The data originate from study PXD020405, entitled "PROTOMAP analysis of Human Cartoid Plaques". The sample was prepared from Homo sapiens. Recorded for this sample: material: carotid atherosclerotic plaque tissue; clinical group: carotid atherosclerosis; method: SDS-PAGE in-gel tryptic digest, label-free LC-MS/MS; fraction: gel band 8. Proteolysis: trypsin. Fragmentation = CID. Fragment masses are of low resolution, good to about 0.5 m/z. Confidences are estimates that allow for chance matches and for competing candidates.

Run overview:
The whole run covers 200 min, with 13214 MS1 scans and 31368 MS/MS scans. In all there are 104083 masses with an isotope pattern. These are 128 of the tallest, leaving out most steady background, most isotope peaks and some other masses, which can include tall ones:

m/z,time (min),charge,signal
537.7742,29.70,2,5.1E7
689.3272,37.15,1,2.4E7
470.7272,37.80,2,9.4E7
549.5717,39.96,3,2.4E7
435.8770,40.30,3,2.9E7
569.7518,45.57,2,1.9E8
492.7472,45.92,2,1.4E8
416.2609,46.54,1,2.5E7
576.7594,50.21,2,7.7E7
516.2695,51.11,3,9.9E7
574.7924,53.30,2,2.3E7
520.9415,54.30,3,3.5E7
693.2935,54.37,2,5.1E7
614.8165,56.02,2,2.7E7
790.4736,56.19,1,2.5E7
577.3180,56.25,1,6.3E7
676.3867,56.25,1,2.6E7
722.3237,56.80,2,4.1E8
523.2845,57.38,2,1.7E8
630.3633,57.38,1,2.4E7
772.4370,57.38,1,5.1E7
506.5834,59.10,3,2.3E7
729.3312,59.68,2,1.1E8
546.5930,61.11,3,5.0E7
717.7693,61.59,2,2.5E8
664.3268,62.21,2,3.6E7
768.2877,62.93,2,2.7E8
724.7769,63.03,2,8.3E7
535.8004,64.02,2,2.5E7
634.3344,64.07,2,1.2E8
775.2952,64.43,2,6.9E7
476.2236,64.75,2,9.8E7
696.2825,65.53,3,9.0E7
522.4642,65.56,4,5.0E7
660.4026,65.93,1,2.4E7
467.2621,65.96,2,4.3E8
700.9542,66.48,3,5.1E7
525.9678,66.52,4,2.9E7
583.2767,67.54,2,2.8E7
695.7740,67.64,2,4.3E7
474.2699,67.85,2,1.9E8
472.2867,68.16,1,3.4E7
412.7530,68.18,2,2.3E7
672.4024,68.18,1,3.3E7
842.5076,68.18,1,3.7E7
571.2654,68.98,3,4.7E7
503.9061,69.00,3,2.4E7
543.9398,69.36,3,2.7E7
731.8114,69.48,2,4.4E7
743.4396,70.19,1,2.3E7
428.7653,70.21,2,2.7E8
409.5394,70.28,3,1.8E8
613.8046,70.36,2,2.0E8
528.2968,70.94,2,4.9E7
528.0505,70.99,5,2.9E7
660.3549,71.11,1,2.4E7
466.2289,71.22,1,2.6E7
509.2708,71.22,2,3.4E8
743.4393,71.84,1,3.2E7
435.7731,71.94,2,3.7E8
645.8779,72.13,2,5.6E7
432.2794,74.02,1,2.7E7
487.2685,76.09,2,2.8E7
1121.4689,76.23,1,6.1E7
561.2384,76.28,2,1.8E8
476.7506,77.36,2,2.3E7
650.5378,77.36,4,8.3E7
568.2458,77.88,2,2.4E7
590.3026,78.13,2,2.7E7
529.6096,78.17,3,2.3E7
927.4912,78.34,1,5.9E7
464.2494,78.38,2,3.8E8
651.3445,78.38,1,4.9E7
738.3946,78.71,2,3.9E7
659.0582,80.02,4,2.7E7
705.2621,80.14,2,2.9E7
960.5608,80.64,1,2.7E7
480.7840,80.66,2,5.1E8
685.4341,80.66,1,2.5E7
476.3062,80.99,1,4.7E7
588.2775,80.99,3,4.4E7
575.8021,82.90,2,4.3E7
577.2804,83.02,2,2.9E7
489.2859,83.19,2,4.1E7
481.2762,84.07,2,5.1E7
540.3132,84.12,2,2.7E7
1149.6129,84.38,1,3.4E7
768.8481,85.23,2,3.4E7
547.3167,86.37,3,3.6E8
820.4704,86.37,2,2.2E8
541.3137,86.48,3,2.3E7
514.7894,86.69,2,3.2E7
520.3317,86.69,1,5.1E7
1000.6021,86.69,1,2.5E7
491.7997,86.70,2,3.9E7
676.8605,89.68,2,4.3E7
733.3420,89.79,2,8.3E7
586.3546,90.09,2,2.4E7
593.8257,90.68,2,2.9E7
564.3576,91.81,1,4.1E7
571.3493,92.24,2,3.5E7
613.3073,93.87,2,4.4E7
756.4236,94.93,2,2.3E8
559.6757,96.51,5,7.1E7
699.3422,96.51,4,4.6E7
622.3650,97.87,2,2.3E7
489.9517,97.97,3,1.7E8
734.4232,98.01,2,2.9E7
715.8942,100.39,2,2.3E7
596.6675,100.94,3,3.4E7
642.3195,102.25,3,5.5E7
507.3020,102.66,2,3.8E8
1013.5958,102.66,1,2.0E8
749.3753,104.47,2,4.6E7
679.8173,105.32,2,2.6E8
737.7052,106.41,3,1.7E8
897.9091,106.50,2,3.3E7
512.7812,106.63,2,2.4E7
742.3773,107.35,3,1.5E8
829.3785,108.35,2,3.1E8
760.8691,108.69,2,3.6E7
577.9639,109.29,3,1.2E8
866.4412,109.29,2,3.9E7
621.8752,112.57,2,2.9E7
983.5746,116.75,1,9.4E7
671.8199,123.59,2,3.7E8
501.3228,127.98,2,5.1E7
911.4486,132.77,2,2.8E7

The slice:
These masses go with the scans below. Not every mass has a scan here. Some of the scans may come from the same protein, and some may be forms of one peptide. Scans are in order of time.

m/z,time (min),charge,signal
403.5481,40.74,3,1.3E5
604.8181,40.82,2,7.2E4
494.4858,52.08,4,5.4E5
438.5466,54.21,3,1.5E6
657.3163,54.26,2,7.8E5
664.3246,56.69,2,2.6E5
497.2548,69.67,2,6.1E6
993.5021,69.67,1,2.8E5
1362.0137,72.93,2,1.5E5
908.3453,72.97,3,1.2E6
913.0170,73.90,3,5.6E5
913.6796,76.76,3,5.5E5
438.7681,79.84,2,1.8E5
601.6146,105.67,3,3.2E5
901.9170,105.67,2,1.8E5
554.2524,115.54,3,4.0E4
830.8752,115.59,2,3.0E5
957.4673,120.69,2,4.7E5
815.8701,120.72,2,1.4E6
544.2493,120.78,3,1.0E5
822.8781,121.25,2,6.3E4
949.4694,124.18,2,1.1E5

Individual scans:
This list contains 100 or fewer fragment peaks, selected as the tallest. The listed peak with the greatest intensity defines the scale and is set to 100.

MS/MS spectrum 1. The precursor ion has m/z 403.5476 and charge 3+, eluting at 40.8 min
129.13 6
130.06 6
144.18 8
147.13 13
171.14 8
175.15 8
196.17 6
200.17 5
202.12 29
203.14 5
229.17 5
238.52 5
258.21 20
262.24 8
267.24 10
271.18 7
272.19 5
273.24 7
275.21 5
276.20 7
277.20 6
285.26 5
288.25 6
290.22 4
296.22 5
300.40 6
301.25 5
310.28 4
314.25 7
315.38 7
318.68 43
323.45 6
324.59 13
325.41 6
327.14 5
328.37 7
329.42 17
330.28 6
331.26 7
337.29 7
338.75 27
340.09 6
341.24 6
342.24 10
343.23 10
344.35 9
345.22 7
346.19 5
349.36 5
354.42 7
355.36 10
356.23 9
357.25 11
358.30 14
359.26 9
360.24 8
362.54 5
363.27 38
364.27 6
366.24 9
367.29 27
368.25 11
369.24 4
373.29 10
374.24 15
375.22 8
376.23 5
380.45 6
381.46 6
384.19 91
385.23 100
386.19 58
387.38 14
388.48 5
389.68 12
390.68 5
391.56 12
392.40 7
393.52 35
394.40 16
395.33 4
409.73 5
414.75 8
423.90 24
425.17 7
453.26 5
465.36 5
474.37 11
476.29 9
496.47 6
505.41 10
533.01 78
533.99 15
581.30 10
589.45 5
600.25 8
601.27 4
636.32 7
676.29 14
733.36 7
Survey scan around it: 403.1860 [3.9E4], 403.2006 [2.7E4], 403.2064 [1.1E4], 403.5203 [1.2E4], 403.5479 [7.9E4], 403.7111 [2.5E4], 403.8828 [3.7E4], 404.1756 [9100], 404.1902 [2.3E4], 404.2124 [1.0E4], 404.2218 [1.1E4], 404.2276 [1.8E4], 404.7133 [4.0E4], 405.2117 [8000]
Peptide: AKM[Oxidation]ESLGITSR
Probability: 99%
From: Complement component C8 alpha chain (C8A, P07357)
Marked peaks: 175.15 y1, 262.24 y2, 363.27 y3, 476.29 y4, 533.01 y5, 267.24 y5++, 505.41 y9++, 200.17 b2, 676.29 b6, 338.75 b6++, 423.90 b8++, 474.37 b9++, 358.30 b7-H2O++ or y7-H2O++, 367.29 y7++ or b7++, 364.27 y3 13C, 533.99 y5 13C

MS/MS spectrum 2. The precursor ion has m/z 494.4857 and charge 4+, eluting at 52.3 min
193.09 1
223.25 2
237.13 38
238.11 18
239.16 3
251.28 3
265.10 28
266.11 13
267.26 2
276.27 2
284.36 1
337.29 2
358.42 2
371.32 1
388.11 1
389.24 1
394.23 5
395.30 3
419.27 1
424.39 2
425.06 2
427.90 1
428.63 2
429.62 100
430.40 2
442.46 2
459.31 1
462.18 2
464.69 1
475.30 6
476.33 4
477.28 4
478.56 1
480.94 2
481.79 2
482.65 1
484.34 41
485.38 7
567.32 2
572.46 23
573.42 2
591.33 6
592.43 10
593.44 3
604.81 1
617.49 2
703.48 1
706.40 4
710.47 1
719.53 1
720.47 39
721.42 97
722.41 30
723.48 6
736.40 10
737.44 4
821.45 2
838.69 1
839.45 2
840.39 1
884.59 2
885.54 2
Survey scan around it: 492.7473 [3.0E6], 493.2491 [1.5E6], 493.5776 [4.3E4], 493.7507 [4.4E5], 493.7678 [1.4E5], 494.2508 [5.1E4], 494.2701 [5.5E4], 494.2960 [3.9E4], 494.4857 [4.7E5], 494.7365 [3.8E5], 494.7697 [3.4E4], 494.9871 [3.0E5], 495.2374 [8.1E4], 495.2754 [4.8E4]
Peptide: no peptide assigned

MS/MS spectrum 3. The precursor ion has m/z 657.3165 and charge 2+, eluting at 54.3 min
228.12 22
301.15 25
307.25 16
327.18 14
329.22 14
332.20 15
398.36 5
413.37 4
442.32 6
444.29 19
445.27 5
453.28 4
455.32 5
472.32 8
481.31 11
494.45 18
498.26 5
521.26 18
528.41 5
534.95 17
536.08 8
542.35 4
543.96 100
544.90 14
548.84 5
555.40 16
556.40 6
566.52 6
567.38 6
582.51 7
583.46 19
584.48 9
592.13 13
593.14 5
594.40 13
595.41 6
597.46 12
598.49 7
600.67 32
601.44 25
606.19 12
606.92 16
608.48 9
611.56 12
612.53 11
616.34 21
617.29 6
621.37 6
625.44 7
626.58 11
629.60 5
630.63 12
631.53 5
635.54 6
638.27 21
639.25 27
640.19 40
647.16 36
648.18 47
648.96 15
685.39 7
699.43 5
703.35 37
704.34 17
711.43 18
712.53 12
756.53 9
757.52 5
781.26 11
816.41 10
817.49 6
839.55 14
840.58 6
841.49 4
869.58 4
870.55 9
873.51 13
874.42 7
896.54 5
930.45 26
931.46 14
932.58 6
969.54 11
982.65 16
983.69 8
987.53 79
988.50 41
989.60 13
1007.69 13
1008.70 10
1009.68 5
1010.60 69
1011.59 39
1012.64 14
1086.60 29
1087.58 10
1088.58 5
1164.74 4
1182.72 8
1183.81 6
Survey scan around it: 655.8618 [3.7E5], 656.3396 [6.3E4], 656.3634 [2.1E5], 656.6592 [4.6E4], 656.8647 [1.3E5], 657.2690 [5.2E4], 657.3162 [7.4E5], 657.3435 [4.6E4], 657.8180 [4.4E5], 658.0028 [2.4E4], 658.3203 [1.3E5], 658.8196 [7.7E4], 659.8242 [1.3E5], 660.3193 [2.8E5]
Peptide: INVGGGLSGDHC[Carbamidomethyl]K
Probability: 99%
From: Complement component C8 alpha chain (C8A, P07357)
Marked peaks: 307.25 y2, 444.29 y3, 616.34 y5, 703.35 y6, 816.41 y7, 873.51 y8, 930.45 y9, 987.53 y10, 494.45 y10++, 1086.60 y11, 543.96 y11++, 600.67 y12++, 228.12 b2, 327.18 b3, 498.26 b6, 611.56 b7, 870.55 b10, 1007.69 b11, 542.35 y4-NH3, 685.39 y6-H2O, 969.54 y10-H2O, 481.31 b6-NH3, 594.40 b7-NH3, 413.37 a5, 583.46 a7, 648.18 parent-H2O++, 445.27 y3 13C, 595.41 b7-NH3 13C, 617.29 y5 13C, 704.34 y6 13C, 817.49 y7 13C, 874.42 y8 13C, 931.46 y9 13C, 988.50 y10 13C, 1008.70 b11 13C, 1087.58 y11 13C

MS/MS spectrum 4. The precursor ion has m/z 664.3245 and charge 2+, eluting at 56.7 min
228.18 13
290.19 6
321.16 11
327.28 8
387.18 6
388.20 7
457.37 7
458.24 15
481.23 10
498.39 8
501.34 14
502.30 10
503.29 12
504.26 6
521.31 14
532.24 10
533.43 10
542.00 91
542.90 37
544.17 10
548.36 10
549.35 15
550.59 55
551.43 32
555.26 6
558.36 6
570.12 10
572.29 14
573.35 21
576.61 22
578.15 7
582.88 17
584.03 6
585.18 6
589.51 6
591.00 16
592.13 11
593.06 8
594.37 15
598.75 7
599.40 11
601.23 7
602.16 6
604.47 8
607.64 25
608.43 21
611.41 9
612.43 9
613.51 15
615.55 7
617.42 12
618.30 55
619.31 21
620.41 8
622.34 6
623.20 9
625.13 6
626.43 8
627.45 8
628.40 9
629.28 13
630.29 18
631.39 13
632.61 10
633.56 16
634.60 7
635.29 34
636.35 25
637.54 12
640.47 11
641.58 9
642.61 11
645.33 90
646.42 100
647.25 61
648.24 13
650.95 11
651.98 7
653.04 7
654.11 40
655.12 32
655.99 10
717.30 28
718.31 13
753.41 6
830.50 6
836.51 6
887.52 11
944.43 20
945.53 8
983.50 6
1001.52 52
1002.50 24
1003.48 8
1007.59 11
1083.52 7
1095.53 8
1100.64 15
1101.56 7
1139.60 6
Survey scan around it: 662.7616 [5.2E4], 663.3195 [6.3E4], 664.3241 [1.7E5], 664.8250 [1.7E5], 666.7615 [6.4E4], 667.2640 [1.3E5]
Against scan 3, this peptide measures about 14.02 Da heavier. Shared peaks include scan 3's b2, b3, b6, b7 and b11. Moved by the same mass: that scan's y2 to 321.16, y3 to 458.24, y5 to 630.29, y6 to 717.30, y7 to 830.50.
Peptide: INVGGGLSGDHC[Propionamide]K
Probability: 90%
From: Complement component C8 alpha chain (C8A, P07357)
Marked peaks: 321.16 y2, 458.24 y3, 573.35 y4, 630.29 y5, 717.30 y6, 830.50 y7, 887.52 y8, 944.43 y9, 1001.52 y10, 501.34 y10++, 1100.64 y11, 550.59 y11++, 228.18 b2, 327.28 b3, 498.39 b6, 611.41 b7, 1007.59 b11, 555.26 y4-H2O, 983.50 y10-H2O, 1083.52 y11-NH3, 481.23 b6-NH3, 594.37 b7-NH3, 718.31 y6 13C, 945.53 y9 13C, 1002.50 y10 13C, 1101.56 y11 13C

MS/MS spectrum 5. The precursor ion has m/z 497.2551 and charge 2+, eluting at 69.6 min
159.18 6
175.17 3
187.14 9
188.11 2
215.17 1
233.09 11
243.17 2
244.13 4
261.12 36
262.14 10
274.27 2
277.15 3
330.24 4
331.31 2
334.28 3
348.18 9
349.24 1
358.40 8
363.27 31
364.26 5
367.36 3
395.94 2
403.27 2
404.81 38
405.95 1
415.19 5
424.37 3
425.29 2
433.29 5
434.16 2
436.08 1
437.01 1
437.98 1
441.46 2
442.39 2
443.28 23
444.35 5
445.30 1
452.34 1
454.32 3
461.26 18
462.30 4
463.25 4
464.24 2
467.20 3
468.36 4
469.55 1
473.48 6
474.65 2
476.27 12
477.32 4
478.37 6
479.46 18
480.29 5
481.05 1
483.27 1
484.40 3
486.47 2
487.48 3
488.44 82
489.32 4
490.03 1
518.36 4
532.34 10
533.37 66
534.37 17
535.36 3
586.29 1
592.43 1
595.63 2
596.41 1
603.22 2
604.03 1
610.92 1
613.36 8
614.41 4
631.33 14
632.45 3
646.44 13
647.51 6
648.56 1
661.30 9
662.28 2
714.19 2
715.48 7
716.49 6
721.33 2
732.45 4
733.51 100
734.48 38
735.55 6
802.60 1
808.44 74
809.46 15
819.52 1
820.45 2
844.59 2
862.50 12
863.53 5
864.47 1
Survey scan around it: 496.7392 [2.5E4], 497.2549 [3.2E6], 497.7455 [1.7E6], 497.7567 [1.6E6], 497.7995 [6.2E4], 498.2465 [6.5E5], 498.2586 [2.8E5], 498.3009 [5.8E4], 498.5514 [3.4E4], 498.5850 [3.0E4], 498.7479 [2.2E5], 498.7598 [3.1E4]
Against scan 1, this peptide measures about 215.13 Da lighter. Shared peaks include that scan's y1, y3, y4 and y5. Moved by the same mass: that scan's b6 to 461.26 (b4 here).
Peptide: MESLGITSR
Probability: 99%
From: Complement component C8 alpha chain (C8A, P07357)
Marked peaks: 175.17 y1, 363.27 y3, 476.27 y4, 533.37 y5, 646.44 y6, 733.51 y7, 862.50 y8, 261.12 b2, 348.18 b3, 461.26 b4, 518.36 b5, 631.33 b6, 732.45 b7, 715.48 y7-H2O, 844.59 y8-H2O, 243.17 b2-H2O, 330.24 b3-H2O, 443.28 b4-H2O, 613.36 b6-H2O, 233.09 a2, 433.29 a4, 488.44 parent-H2O++, 364.26 y3 13C, 444.35 b4-H2O 13C, 462.30 b4 13C, 477.32 y4 13C, 534.37 y5 13C, 614.41 b6-H2O 13C, 632.45 b6 13C, 647.51 y6 13C, 734.48 y7 13C, 863.53 y8 13C

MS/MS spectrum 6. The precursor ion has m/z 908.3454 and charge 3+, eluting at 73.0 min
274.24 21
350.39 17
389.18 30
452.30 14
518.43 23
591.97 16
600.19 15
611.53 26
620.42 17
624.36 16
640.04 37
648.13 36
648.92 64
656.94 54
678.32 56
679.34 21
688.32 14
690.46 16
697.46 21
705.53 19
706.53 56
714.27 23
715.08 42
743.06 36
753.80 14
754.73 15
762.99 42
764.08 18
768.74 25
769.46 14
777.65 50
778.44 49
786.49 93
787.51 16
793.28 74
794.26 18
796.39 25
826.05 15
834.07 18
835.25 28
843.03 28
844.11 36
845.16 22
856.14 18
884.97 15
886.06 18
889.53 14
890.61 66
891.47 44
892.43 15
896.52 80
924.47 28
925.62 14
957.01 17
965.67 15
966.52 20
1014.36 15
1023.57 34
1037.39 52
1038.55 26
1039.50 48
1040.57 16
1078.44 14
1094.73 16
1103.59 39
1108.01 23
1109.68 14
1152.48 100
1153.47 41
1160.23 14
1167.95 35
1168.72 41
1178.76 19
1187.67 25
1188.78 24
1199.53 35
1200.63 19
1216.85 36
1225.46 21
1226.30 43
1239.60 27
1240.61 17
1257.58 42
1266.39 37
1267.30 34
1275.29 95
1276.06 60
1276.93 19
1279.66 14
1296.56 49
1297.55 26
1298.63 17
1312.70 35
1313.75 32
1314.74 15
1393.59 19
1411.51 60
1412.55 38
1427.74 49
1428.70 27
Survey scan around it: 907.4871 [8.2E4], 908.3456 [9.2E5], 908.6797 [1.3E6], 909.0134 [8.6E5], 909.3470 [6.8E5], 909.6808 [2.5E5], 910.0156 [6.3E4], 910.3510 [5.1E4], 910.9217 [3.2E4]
Peptide: HLVC[Carbamidomethyl]NGDQDC[Carbamidomethyl]LDGSDEDDC[Carbamidomethyl]EDVR
Probability: 99%
From: Complement component C8 alpha chain (C8A, P07357)
Marked peaks: 274.24 y2, 389.18 y3, 518.43 y4, 678.32 y5, 793.28 y6, 1037.39 y8, 1152.48 y9, 1239.60 y10, 620.42 y10++, 1296.56 y11, 648.92 y11++, 1411.51 y12, 706.53 y12++, 762.99 y13++, 843.03 y14++, 1187.67 y20++, 350.39 b3, 624.36 b5, 796.39 b7, 924.47 b8, 1039.50 b9, 1199.53 b10, 1312.70 b11, 656.94 b11++, 1427.74 b12, 714.27 b12++, 743.06 b13++, 786.49 b14++, 844.11 b15++, 1023.57 b18++, 1103.59 b19++, 1167.95 b20++, 1225.46 b21++, 1275.29 b22++, 697.46 y12-H2O++, 705.53 b12-H2O++, 957.01 b17-H2O++, 679.34 y5 13C, 794.26 y6 13C, 925.62 b8 13C, 1038.55 y8 13C, 1040.57 b9 13C, 1153.47 y9 13C, 1200.63 b10 13C, 1240.61 y10 13C, 1297.55 y11 13C, 1313.75 b11 13C, 1412.55 y12 13C, 1428.70 b12 13C

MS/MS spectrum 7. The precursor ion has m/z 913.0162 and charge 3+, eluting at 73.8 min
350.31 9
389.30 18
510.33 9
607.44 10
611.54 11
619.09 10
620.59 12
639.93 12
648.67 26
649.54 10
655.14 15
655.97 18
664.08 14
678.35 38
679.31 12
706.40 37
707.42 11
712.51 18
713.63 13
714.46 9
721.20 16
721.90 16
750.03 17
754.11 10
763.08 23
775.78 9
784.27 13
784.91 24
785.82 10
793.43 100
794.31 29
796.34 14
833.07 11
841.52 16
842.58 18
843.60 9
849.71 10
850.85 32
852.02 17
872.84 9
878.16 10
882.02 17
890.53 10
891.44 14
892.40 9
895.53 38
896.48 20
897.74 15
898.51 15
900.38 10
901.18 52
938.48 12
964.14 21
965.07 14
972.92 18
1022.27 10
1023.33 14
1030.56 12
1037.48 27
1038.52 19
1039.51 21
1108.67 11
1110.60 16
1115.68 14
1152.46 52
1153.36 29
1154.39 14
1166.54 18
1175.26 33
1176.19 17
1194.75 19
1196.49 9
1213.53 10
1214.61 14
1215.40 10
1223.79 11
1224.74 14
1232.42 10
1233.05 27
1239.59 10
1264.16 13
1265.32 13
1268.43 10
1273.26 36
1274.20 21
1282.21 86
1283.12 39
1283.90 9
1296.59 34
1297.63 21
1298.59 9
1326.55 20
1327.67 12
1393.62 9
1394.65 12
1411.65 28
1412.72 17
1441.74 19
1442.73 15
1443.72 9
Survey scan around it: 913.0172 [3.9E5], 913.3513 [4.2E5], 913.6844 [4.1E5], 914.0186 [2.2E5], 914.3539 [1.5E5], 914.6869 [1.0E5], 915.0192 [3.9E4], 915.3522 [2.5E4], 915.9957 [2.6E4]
Peptide: not identified

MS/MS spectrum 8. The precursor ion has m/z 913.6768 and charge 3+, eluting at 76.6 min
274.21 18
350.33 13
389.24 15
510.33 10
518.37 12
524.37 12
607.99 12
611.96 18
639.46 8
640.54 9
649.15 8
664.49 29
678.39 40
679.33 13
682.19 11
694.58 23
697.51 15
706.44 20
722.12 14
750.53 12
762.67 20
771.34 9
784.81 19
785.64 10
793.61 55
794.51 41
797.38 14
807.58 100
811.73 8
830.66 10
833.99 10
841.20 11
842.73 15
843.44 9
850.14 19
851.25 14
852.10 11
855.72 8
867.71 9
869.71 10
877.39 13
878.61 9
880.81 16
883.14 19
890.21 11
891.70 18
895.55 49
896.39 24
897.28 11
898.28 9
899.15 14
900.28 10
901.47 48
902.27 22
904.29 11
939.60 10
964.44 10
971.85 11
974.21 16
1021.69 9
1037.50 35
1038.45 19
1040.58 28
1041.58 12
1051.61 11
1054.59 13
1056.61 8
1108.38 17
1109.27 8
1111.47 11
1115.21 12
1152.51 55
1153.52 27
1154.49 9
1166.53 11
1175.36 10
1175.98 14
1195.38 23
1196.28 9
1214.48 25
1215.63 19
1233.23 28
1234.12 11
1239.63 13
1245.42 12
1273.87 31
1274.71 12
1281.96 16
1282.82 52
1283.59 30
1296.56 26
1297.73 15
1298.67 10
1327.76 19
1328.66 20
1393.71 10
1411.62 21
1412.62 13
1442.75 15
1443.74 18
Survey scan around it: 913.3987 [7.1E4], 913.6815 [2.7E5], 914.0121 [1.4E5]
Peptide: unidentified

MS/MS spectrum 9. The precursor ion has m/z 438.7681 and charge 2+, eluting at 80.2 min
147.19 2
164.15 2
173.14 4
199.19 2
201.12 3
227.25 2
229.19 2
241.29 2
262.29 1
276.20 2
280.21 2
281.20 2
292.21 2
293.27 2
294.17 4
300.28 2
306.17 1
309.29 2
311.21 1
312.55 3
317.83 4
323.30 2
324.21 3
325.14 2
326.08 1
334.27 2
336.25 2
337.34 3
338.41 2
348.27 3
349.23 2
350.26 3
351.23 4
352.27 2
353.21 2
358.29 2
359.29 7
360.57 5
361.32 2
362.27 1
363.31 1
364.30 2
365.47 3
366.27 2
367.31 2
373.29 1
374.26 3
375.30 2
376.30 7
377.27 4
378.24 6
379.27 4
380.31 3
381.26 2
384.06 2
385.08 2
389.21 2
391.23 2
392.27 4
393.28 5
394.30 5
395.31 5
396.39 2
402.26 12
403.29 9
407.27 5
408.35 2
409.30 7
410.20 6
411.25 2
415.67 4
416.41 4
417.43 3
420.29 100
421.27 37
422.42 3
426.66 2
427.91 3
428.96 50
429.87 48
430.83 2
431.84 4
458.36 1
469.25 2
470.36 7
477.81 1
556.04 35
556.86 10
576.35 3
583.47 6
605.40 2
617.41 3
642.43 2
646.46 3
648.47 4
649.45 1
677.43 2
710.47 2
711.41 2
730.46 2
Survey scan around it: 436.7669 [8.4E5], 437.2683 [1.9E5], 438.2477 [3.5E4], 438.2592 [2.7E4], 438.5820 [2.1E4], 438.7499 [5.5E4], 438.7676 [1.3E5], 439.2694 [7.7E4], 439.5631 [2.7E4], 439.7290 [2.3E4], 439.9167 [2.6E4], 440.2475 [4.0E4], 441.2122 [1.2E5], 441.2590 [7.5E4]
Peptide: NNKLIFK
Probability: 60%
Close rivals: VRITLM[Oxidation]K 25%
From: Serine/threonine-protein kinase Chk1 (CHEK1, O14757), if the peptide is right
Marked peaks for the first candidate: 147.19 y1, 294.17 y2, 407.27 y3, 648.47 y5, 470.36 b4, 583.47 b5, 730.46 b6, 201.12 a2, 408.35 y3 13C, 649.45 y5 13C

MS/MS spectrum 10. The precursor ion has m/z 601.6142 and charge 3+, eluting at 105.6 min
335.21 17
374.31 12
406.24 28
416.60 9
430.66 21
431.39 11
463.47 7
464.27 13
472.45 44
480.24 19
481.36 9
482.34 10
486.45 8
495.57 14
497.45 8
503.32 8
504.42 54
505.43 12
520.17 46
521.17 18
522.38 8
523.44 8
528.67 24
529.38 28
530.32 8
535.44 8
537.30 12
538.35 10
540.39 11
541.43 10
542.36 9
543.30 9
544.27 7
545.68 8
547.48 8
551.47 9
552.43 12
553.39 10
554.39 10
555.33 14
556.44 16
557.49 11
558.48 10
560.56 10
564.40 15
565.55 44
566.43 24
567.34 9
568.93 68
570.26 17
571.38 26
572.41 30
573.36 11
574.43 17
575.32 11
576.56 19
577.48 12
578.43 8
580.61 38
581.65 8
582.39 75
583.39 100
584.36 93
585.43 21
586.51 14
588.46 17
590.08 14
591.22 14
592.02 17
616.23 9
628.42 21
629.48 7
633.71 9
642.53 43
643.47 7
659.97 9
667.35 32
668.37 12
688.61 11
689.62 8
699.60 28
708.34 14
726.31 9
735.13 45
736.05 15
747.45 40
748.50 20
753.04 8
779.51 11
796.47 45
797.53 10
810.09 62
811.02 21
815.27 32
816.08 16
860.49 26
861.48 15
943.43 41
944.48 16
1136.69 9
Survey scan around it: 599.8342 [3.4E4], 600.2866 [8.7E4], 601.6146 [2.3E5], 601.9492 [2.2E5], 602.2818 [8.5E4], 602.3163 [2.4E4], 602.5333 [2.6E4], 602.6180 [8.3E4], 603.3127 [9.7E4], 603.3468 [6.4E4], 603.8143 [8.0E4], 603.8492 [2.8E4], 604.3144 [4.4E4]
Peptide: RALDQYLM[Oxidation]EFNAC[Carbamidomethyl]R
Probability: 99%
From: Complement component C8 alpha chain (C8A, P07357)
Marked peaks: 335.21 y2, 406.24 y3, 520.17 y4, 667.35 y5, 796.47 y6, 943.43 y7, 472.45 y7++, 747.45 b6, 374.31 b6++, 860.49 b7, 504.42 b8++, 568.93 b9++, 642.53 b10++, 699.60 b11++, 735.13 b12++, 815.27 b13++, 503.32 y4-NH3, 463.47 y7-H2O++, 521.17 y4 13C, 668.37 y5 13C, 748.50 b6 13C, 797.53 y6 13C, 861.48 b7 13C, 944.48 y7 13C

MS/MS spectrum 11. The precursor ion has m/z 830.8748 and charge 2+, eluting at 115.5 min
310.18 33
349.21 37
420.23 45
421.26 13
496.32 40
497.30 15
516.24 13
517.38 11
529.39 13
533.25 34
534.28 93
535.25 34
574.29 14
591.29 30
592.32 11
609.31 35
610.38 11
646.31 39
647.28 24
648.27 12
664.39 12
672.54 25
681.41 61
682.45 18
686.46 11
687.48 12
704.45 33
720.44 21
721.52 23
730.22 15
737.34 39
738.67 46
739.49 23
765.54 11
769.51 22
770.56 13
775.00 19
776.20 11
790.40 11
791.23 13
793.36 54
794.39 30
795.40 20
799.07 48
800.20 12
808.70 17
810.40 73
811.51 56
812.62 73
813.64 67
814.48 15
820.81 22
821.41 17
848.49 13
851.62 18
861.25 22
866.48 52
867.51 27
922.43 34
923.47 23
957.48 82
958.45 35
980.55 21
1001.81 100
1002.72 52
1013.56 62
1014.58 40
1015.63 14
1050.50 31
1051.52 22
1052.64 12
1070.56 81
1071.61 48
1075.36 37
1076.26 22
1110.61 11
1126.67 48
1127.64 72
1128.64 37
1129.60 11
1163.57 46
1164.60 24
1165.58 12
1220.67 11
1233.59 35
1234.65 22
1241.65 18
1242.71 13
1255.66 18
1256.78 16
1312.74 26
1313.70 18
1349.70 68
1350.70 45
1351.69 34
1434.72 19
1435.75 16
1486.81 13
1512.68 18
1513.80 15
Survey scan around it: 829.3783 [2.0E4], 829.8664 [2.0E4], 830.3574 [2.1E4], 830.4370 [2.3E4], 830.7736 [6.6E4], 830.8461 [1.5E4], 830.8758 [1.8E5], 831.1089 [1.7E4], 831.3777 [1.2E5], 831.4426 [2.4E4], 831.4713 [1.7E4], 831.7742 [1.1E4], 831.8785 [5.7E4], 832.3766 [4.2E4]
Peptide: ALDQYLM[Oxidation]EFNAC[Propionamide]R
Probability: 90%
From: Complement component C8 alpha chain (C8A, P07357)
Marked peaks: 349.21 y2, 420.23 y3, 534.28 y4, 681.41 y5, 810.40 y6, 957.48 y7, 1070.56 y8, 1233.59 y9, 591.29 b5, 704.45 b6, 980.55 b8, 1127.64 b9, 1241.65 b10, 1312.74 b11, 1486.81 b12, 516.24 y4-H2O, 664.39 y5-NH3, 574.29 b5-NH3, 686.46 b6-H2O, 687.48 b6-NH3, 1110.61 b9-NH3, 421.26 y3 13C, 535.25 y4 13C, 592.32 b5 13C, 682.45 y5 13C, 958.45 y7 13C, 1071.61 y8 13C, 1128.64 b9 13C, 1234.65 y9 13C, 1242.71 b10 13C, 1313.70 b11 13C

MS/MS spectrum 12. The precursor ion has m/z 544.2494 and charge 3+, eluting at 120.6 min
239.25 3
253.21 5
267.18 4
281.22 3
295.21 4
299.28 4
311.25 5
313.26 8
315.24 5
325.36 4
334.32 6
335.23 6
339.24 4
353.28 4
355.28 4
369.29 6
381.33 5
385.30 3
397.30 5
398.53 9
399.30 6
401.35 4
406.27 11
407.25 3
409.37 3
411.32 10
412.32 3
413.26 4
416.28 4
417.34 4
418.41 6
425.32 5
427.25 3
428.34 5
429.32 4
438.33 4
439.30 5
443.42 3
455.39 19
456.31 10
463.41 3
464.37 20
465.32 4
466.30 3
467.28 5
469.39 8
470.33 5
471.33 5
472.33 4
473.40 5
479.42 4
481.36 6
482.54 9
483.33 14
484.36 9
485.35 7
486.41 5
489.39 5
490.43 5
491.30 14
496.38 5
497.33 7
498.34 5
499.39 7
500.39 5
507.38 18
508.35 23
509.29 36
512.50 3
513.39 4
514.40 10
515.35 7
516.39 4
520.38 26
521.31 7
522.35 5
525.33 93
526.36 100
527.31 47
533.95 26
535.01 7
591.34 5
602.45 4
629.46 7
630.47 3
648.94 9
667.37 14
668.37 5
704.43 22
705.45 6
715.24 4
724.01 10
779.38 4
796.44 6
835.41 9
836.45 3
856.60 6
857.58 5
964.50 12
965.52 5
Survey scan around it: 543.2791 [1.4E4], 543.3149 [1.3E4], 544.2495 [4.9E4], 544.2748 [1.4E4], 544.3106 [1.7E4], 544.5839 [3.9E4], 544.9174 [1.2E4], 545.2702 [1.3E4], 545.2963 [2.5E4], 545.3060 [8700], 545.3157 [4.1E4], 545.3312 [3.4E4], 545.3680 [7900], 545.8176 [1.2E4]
Against scan 10, this peptide measures about 172.09 Da lighter. Recurring here: scan 10's y2, y3, y4, y5 and y6. Shifted by that mass, divided by the ion's charge: scan 10's b12++ to 648.94 (b11++ here).
Peptide: ALDQYLMEFNAC[Carbamidomethyl]R
Probability: 99%
From: Complement component C8 alpha chain (C8A, P07357)
Marked peaks: 335.23 y2, 406.27 y3, 520.38 y4, 667.37 y5, 796.44 y6, 464.37 y7++, 724.01 y11++, 428.34 b4, 591.34 b5, 704.43 b6, 835.41 b7, 964.50 b8, 648.94 b11++, 455.39 y7-H2O++, 411.32 b4-NH3, 407.25 y3 13C, 412.32 b4-NH3 13C, 521.31 y4 13C, 668.37 y5 13C, 705.45 b6 13C, 836.45 b7 13C, 965.52 b8 13C

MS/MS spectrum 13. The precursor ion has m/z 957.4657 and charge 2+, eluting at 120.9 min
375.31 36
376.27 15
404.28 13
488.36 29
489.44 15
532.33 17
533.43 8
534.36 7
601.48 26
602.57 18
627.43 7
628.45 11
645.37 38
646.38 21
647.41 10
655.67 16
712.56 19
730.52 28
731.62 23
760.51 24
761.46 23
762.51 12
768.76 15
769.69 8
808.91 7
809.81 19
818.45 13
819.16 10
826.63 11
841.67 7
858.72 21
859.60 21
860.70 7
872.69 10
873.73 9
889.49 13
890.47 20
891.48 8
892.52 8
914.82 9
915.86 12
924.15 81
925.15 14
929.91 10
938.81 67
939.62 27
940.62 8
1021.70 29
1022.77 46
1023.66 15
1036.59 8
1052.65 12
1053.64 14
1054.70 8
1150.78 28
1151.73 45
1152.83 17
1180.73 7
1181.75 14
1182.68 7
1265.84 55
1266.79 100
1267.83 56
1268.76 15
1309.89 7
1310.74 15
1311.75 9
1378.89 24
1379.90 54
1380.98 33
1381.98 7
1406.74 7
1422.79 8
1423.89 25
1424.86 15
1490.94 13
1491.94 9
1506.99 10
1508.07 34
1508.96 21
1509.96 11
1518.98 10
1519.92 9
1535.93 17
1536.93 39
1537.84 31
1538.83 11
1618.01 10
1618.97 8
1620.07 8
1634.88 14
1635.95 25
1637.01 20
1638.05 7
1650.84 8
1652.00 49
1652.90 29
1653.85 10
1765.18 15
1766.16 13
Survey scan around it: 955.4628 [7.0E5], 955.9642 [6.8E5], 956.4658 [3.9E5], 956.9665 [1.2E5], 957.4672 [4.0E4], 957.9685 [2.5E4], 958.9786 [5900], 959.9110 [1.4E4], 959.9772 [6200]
Peptide: LDFSDTM[Oxidation]VQ[Deamidated]QKLDDIK via the M+1 peak
Probability: 35%
Close rivals: LDFSDTM[Oxidation]VQQKLDDIK via the M+2 peak 20%; LDFSDTM[Oxidation]VQQ[Deamidated]KLDDIK via the M+1 peak 5%
From: Serine/threonine-protein kinase N2 (PKN2, Q16513), if the peptide is right
Marked peaks for the first candidate: 375.31 y3, 859.60 y7, 1537.84 y13, 826.63 b7, 1310.74 b11, 1423.89 b12, 841.67 y7-H2O, 1036.59 b9-H2O, 1406.74 b12-NH3, 860.70 y7 13C, 1311.75 b11 13C, 1424.86 b12 13C

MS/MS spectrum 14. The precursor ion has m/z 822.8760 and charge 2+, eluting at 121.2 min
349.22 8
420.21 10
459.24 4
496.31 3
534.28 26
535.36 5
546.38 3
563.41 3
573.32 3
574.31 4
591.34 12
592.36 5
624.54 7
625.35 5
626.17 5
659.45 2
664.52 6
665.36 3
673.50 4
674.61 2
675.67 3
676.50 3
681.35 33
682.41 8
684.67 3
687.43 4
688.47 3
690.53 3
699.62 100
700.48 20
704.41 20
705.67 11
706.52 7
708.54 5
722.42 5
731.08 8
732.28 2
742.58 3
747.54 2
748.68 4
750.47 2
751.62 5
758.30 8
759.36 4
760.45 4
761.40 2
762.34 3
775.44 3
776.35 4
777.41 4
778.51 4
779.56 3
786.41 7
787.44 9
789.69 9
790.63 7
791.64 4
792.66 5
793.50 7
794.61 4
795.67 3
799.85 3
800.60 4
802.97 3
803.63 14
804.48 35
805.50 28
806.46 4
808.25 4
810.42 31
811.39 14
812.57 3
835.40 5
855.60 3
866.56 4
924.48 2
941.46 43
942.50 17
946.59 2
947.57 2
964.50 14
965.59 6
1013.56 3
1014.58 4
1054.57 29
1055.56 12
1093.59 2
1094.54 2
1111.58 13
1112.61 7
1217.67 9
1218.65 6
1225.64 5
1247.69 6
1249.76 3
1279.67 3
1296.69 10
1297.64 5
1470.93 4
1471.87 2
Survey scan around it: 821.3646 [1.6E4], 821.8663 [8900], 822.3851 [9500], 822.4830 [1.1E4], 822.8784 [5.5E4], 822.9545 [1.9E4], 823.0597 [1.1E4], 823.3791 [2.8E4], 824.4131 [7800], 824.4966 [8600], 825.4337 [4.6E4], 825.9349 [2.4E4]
Relative to scan 12, the neutral mass is about 14.01 Da heavier. Recurring here: scan 12's b5, b6, b7 and b8. Moved by the same mass: that scan's y2 to 349.22, y3 to 420.21, y4 to 534.28, y5 to 681.35, y6 to 810.42.
Peptide: ALDQYLMEFNAC[Propionamide]R
Probability: 90%
From: Complement component C8 alpha chain (C8A, P07357)
Marked peaks: 349.22 y2, 420.21 y3, 534.28 y4, 681.35 y5, 810.42 y6, 941.46 y7, 1054.57 y8, 1217.67 y9, 731.08 y11++, 787.44 y12++, 591.34 b5, 704.41 b6, 835.40 b7, 964.50 b8, 1111.58 b9, 1225.64 b10, 1296.69 b11, 924.48 y7-NH3, 573.32 b5-H2O, 574.31 b5-NH3, 687.43 b6-NH3, 946.59 b8-H2O, 1093.59 b9-H2O, 1094.54 b9-NH3, 1279.67 b11-NH3, 563.41 a5, 535.36 y4 13C, 592.36 b5 13C, 682.41 y5 13C, 688.47 b6-NH3 13C, 811.39 y6 13C, 942.50 y7 13C, 965.59 b8 13C, 1055.56 y8 13C, 1112.61 b9 13C, 1218.65 y9 13C, 1297.64 b11 13C

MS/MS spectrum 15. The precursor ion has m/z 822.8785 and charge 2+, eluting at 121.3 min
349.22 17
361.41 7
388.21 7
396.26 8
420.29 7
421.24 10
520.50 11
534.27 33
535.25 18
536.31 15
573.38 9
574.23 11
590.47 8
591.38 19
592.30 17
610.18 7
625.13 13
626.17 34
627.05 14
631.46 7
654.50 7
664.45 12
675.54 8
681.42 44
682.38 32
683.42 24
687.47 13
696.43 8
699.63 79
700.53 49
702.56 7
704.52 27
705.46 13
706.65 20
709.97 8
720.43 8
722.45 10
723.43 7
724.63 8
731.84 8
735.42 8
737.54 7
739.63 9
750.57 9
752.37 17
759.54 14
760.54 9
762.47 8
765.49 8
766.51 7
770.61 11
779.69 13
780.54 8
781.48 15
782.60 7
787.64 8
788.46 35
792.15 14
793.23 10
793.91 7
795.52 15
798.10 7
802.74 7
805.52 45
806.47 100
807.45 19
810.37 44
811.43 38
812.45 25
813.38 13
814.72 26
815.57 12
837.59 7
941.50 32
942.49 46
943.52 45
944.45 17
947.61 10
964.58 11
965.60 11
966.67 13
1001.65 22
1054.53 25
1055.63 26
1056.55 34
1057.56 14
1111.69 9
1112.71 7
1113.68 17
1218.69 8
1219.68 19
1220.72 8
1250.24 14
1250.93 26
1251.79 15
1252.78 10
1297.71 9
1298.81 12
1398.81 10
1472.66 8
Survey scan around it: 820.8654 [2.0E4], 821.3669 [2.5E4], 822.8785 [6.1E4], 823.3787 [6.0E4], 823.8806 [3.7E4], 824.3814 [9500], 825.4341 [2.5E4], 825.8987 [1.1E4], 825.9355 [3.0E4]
Relative to scan 12, this peptide measures about 14.02 Da heavier. The peaks in common include that scan's b5, b6 and b8. Shifted by that mass: that scan's y2 to 349.22, y3 to 420.29, y4 to 534.27, y5 to 681.42, y6 to 810.37.
Peptide: ALDQYLMEFNAC[Carbamidomethyl]R[Methyl]
Probability: 90%
From: Complement component C8 alpha chain (C8A, P07357)
Marked peaks: 349.22 y2, 420.29 y3, 534.27 y4, 681.42 y5, 810.37 y6, 941.50 y7, 1054.53 y8, 787.64 y12++, 591.38 b5, 704.52 b6, 964.58 b8, 1111.69 b9, 573.38 b5-H2O, 574.23 b5-NH3, 687.47 b6-NH3, 705.46 b6 13C, 1112.71 b9 13C

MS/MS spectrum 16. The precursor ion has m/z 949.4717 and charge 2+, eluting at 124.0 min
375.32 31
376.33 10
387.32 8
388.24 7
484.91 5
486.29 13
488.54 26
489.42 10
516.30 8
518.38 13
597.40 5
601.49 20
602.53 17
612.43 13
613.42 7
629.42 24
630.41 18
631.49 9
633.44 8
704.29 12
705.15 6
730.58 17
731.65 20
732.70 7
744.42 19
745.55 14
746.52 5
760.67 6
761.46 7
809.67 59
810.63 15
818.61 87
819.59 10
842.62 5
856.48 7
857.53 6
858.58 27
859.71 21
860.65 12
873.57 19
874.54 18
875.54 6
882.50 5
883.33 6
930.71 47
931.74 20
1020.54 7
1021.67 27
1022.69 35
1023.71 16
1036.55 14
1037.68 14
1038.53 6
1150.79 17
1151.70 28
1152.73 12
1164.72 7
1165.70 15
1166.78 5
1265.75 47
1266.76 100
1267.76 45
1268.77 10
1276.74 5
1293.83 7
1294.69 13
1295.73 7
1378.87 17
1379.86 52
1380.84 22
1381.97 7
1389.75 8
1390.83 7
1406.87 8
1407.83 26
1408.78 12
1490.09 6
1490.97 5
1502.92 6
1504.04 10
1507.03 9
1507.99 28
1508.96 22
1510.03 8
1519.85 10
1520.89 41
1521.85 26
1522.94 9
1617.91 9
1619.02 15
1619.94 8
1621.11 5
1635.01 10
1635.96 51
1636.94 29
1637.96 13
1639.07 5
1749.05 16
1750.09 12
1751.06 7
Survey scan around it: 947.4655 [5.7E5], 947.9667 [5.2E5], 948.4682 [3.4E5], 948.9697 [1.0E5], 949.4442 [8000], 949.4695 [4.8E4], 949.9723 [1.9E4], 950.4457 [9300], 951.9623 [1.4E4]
Peptide: LDFSDTMVQQKLDDIK via the M+2 peak
Probability: 80%
Close rivals: LDFSDTMVQ[Deamidated]QKLDDIK via the M+1 peak 5%
From: Serine/threonine-protein kinase N2 (PKN2, Q16513)
Marked peaks for the first candidate: 375.32 y3, 731.65 y6, 1520.89 y13, 376.33 b3, 1165.70 b10, 1293.83 b11, 1406.87 b12, 842.62 y7-NH3, 1502.92 y13-H2O, 1020.54 b9-NH3, 1276.74 b11-NH3, 1389.75 b12-NH3, 1265.75 a11, 1378.87 a12, 732.70 y6 13C, 1166.78 b10 13C, 1390.83 b12-NH3 13C

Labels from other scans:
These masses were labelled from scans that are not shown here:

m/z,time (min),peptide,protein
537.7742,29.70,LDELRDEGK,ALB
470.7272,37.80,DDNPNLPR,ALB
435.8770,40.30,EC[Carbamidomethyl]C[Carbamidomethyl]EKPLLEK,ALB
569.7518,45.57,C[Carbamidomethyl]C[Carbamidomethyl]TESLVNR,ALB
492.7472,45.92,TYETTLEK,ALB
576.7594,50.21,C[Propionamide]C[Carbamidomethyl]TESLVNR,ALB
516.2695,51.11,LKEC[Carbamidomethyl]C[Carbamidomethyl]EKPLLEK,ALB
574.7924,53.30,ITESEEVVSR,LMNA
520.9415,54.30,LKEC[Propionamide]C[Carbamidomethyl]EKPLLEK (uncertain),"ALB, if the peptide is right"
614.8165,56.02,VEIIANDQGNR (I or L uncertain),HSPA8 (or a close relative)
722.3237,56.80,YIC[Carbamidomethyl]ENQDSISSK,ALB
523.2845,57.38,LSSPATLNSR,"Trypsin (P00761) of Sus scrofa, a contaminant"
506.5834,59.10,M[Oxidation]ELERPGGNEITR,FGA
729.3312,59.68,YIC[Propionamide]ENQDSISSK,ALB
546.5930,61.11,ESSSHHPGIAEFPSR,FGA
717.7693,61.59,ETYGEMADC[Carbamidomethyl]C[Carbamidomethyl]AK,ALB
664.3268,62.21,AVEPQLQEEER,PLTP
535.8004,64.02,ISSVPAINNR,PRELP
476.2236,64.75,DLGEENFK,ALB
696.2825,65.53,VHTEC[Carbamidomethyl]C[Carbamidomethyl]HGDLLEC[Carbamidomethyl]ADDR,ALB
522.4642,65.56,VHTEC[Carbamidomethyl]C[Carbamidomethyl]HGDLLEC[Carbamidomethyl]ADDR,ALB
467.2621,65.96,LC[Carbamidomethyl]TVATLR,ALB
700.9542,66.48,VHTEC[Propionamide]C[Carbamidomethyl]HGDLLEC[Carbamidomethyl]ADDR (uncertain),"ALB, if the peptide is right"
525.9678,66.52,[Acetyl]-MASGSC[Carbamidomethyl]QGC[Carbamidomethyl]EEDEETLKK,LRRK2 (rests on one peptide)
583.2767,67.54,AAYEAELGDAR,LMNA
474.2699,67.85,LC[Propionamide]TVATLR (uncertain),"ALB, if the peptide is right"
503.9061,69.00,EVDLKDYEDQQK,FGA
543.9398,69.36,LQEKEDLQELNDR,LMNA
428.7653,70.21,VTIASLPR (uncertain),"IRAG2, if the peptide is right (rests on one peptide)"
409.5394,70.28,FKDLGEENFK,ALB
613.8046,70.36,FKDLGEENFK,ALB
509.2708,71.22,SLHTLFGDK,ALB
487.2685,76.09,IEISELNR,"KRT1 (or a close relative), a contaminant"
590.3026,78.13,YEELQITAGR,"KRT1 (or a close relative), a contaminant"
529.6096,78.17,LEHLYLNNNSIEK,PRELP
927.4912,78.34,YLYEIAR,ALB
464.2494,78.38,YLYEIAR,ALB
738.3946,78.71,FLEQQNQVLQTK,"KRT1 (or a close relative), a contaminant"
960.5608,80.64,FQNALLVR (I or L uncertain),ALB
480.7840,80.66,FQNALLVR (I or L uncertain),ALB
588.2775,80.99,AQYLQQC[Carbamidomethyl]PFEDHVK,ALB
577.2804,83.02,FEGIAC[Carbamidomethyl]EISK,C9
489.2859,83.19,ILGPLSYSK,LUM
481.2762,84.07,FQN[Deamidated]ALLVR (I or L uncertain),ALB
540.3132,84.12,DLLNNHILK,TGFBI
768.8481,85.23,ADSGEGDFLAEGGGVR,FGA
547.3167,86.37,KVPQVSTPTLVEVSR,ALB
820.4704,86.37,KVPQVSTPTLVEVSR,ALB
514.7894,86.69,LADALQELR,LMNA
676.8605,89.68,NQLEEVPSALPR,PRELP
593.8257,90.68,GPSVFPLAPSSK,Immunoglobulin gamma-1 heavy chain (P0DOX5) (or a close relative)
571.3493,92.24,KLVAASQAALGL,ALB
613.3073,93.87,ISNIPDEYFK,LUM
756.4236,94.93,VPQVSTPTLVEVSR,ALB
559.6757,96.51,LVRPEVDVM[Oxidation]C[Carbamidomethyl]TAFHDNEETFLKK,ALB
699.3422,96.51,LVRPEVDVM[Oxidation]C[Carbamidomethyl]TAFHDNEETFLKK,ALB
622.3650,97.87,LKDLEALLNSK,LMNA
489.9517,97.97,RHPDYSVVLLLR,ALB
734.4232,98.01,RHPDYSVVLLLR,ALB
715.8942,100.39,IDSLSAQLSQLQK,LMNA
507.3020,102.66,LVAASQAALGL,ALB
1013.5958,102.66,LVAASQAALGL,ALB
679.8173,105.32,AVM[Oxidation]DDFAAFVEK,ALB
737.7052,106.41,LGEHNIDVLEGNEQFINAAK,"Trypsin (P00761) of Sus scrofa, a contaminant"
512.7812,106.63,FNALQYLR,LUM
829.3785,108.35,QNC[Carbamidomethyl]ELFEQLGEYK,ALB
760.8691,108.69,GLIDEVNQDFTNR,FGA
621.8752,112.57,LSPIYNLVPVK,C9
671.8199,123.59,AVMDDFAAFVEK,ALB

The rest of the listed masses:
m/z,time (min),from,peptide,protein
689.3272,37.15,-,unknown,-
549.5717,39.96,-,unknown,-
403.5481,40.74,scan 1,AKM[Oxidation]ESLGITSR,C8A
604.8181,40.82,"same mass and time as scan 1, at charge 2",AKM[Oxidation]ESLGITSR,C8A
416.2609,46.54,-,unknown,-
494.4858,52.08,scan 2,unknown,-
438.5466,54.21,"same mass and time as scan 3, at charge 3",INVGGGLSGDHC[Carbamidomethyl]K,C8A
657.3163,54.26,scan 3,INVGGGLSGDHC[Carbamidomethyl]K,C8A
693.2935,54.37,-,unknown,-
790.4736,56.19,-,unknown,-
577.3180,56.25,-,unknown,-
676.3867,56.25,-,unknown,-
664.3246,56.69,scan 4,INVGGGLSGDHC[Propionamide]K,C8A
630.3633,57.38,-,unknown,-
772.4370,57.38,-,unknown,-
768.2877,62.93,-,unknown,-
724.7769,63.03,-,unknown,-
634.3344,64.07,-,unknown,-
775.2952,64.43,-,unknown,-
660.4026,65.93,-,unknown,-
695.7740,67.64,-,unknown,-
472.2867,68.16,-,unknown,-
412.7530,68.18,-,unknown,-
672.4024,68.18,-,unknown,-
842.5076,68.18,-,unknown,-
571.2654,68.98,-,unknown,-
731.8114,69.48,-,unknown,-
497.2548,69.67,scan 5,MESLGITSR,C8A
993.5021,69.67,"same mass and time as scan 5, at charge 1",MESLGITSR,C8A
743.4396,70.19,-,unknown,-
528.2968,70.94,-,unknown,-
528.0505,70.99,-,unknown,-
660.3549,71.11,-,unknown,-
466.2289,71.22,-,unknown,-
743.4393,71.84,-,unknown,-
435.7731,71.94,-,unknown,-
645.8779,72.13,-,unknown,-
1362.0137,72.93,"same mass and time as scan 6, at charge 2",HLVC[Carbamidomethyl]NGDQDC[Carbamidomethyl]LDGSDEDDC[Carbamidomethyl]EDVR,C8A
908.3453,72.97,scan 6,HLVC[Carbamidomethyl]NGDQDC[Carbamidomethyl]LDGSDEDDC[Carbamidomethyl]EDVR,C8A
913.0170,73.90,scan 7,unknown,-
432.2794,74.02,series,"probably an ethoxylated polymer, one of a series 44.026 Da apart in neutral mass",-
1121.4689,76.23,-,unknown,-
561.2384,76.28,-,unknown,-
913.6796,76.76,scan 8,unknown,-
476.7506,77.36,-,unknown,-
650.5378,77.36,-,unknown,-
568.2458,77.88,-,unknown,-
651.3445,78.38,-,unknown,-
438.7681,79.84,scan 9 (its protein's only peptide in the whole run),NNKLIFK (uncertain),"CHEK1, if the peptide is right (rests on one peptide)"
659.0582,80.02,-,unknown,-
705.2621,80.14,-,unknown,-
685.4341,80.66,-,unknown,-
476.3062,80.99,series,"probably an ethoxylated polymer, one of a series 44.026 Da apart in neutral mass",-
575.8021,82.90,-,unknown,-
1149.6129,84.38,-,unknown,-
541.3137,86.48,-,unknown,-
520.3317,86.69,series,"probably an ethoxylated polymer, one of a series 44.026 Da apart in neutral mass",-
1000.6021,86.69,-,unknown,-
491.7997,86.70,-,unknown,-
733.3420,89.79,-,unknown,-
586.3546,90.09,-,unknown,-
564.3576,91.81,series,"probably an ethoxylated polymer, one of a series 44.026 Da apart in neutral mass",-
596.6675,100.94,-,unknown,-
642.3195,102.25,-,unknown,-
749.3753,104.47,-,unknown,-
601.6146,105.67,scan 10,RALDQYLM[Oxidation]EFNAC[Carbamidomethyl]R,C8A
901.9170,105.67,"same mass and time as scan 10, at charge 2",RALDQYLM[Oxidation]EFNAC[Carbamidomethyl]R,C8A
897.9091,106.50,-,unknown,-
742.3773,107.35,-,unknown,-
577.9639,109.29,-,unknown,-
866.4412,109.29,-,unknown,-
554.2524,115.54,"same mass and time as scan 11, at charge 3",ALDQYLM[Oxidation]EFNAC[Propionamide]R,C8A
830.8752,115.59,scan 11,ALDQYLM[Oxidation]EFNAC[Propionamide]R,C8A
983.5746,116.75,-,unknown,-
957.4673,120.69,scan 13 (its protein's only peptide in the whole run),LDFSDTM[Oxidation]VQ[Deamidated]QKLDDIK via the M+1 peak (only a guess),"PKN2, if the peptide is right (rests on one peptide)"
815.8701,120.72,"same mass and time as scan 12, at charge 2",ALDQYLMEFNAC[Carbamidomethyl]R,C8A
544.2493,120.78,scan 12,ALDQYLMEFNAC[Carbamidomethyl]R,C8A
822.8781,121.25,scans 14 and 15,ALDQYLMEFNAC[Carbamidomethyl]R[Methyl],C8A
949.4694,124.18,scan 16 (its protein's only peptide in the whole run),LDFSDTMVQQKLDDIK via the M+2 peak (uncertain),PKN2 (rests on one peptide)
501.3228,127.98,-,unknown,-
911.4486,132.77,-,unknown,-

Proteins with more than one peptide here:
- Scans 1, 3, 4, 5, 6, 10, 11, 12, 14 and 15: 6 peptides of Complement component C8 alpha chain (C8A, P07357). These scans cover residues 112-134, 360-370, 388-400 and 485-498 of its 584 residues.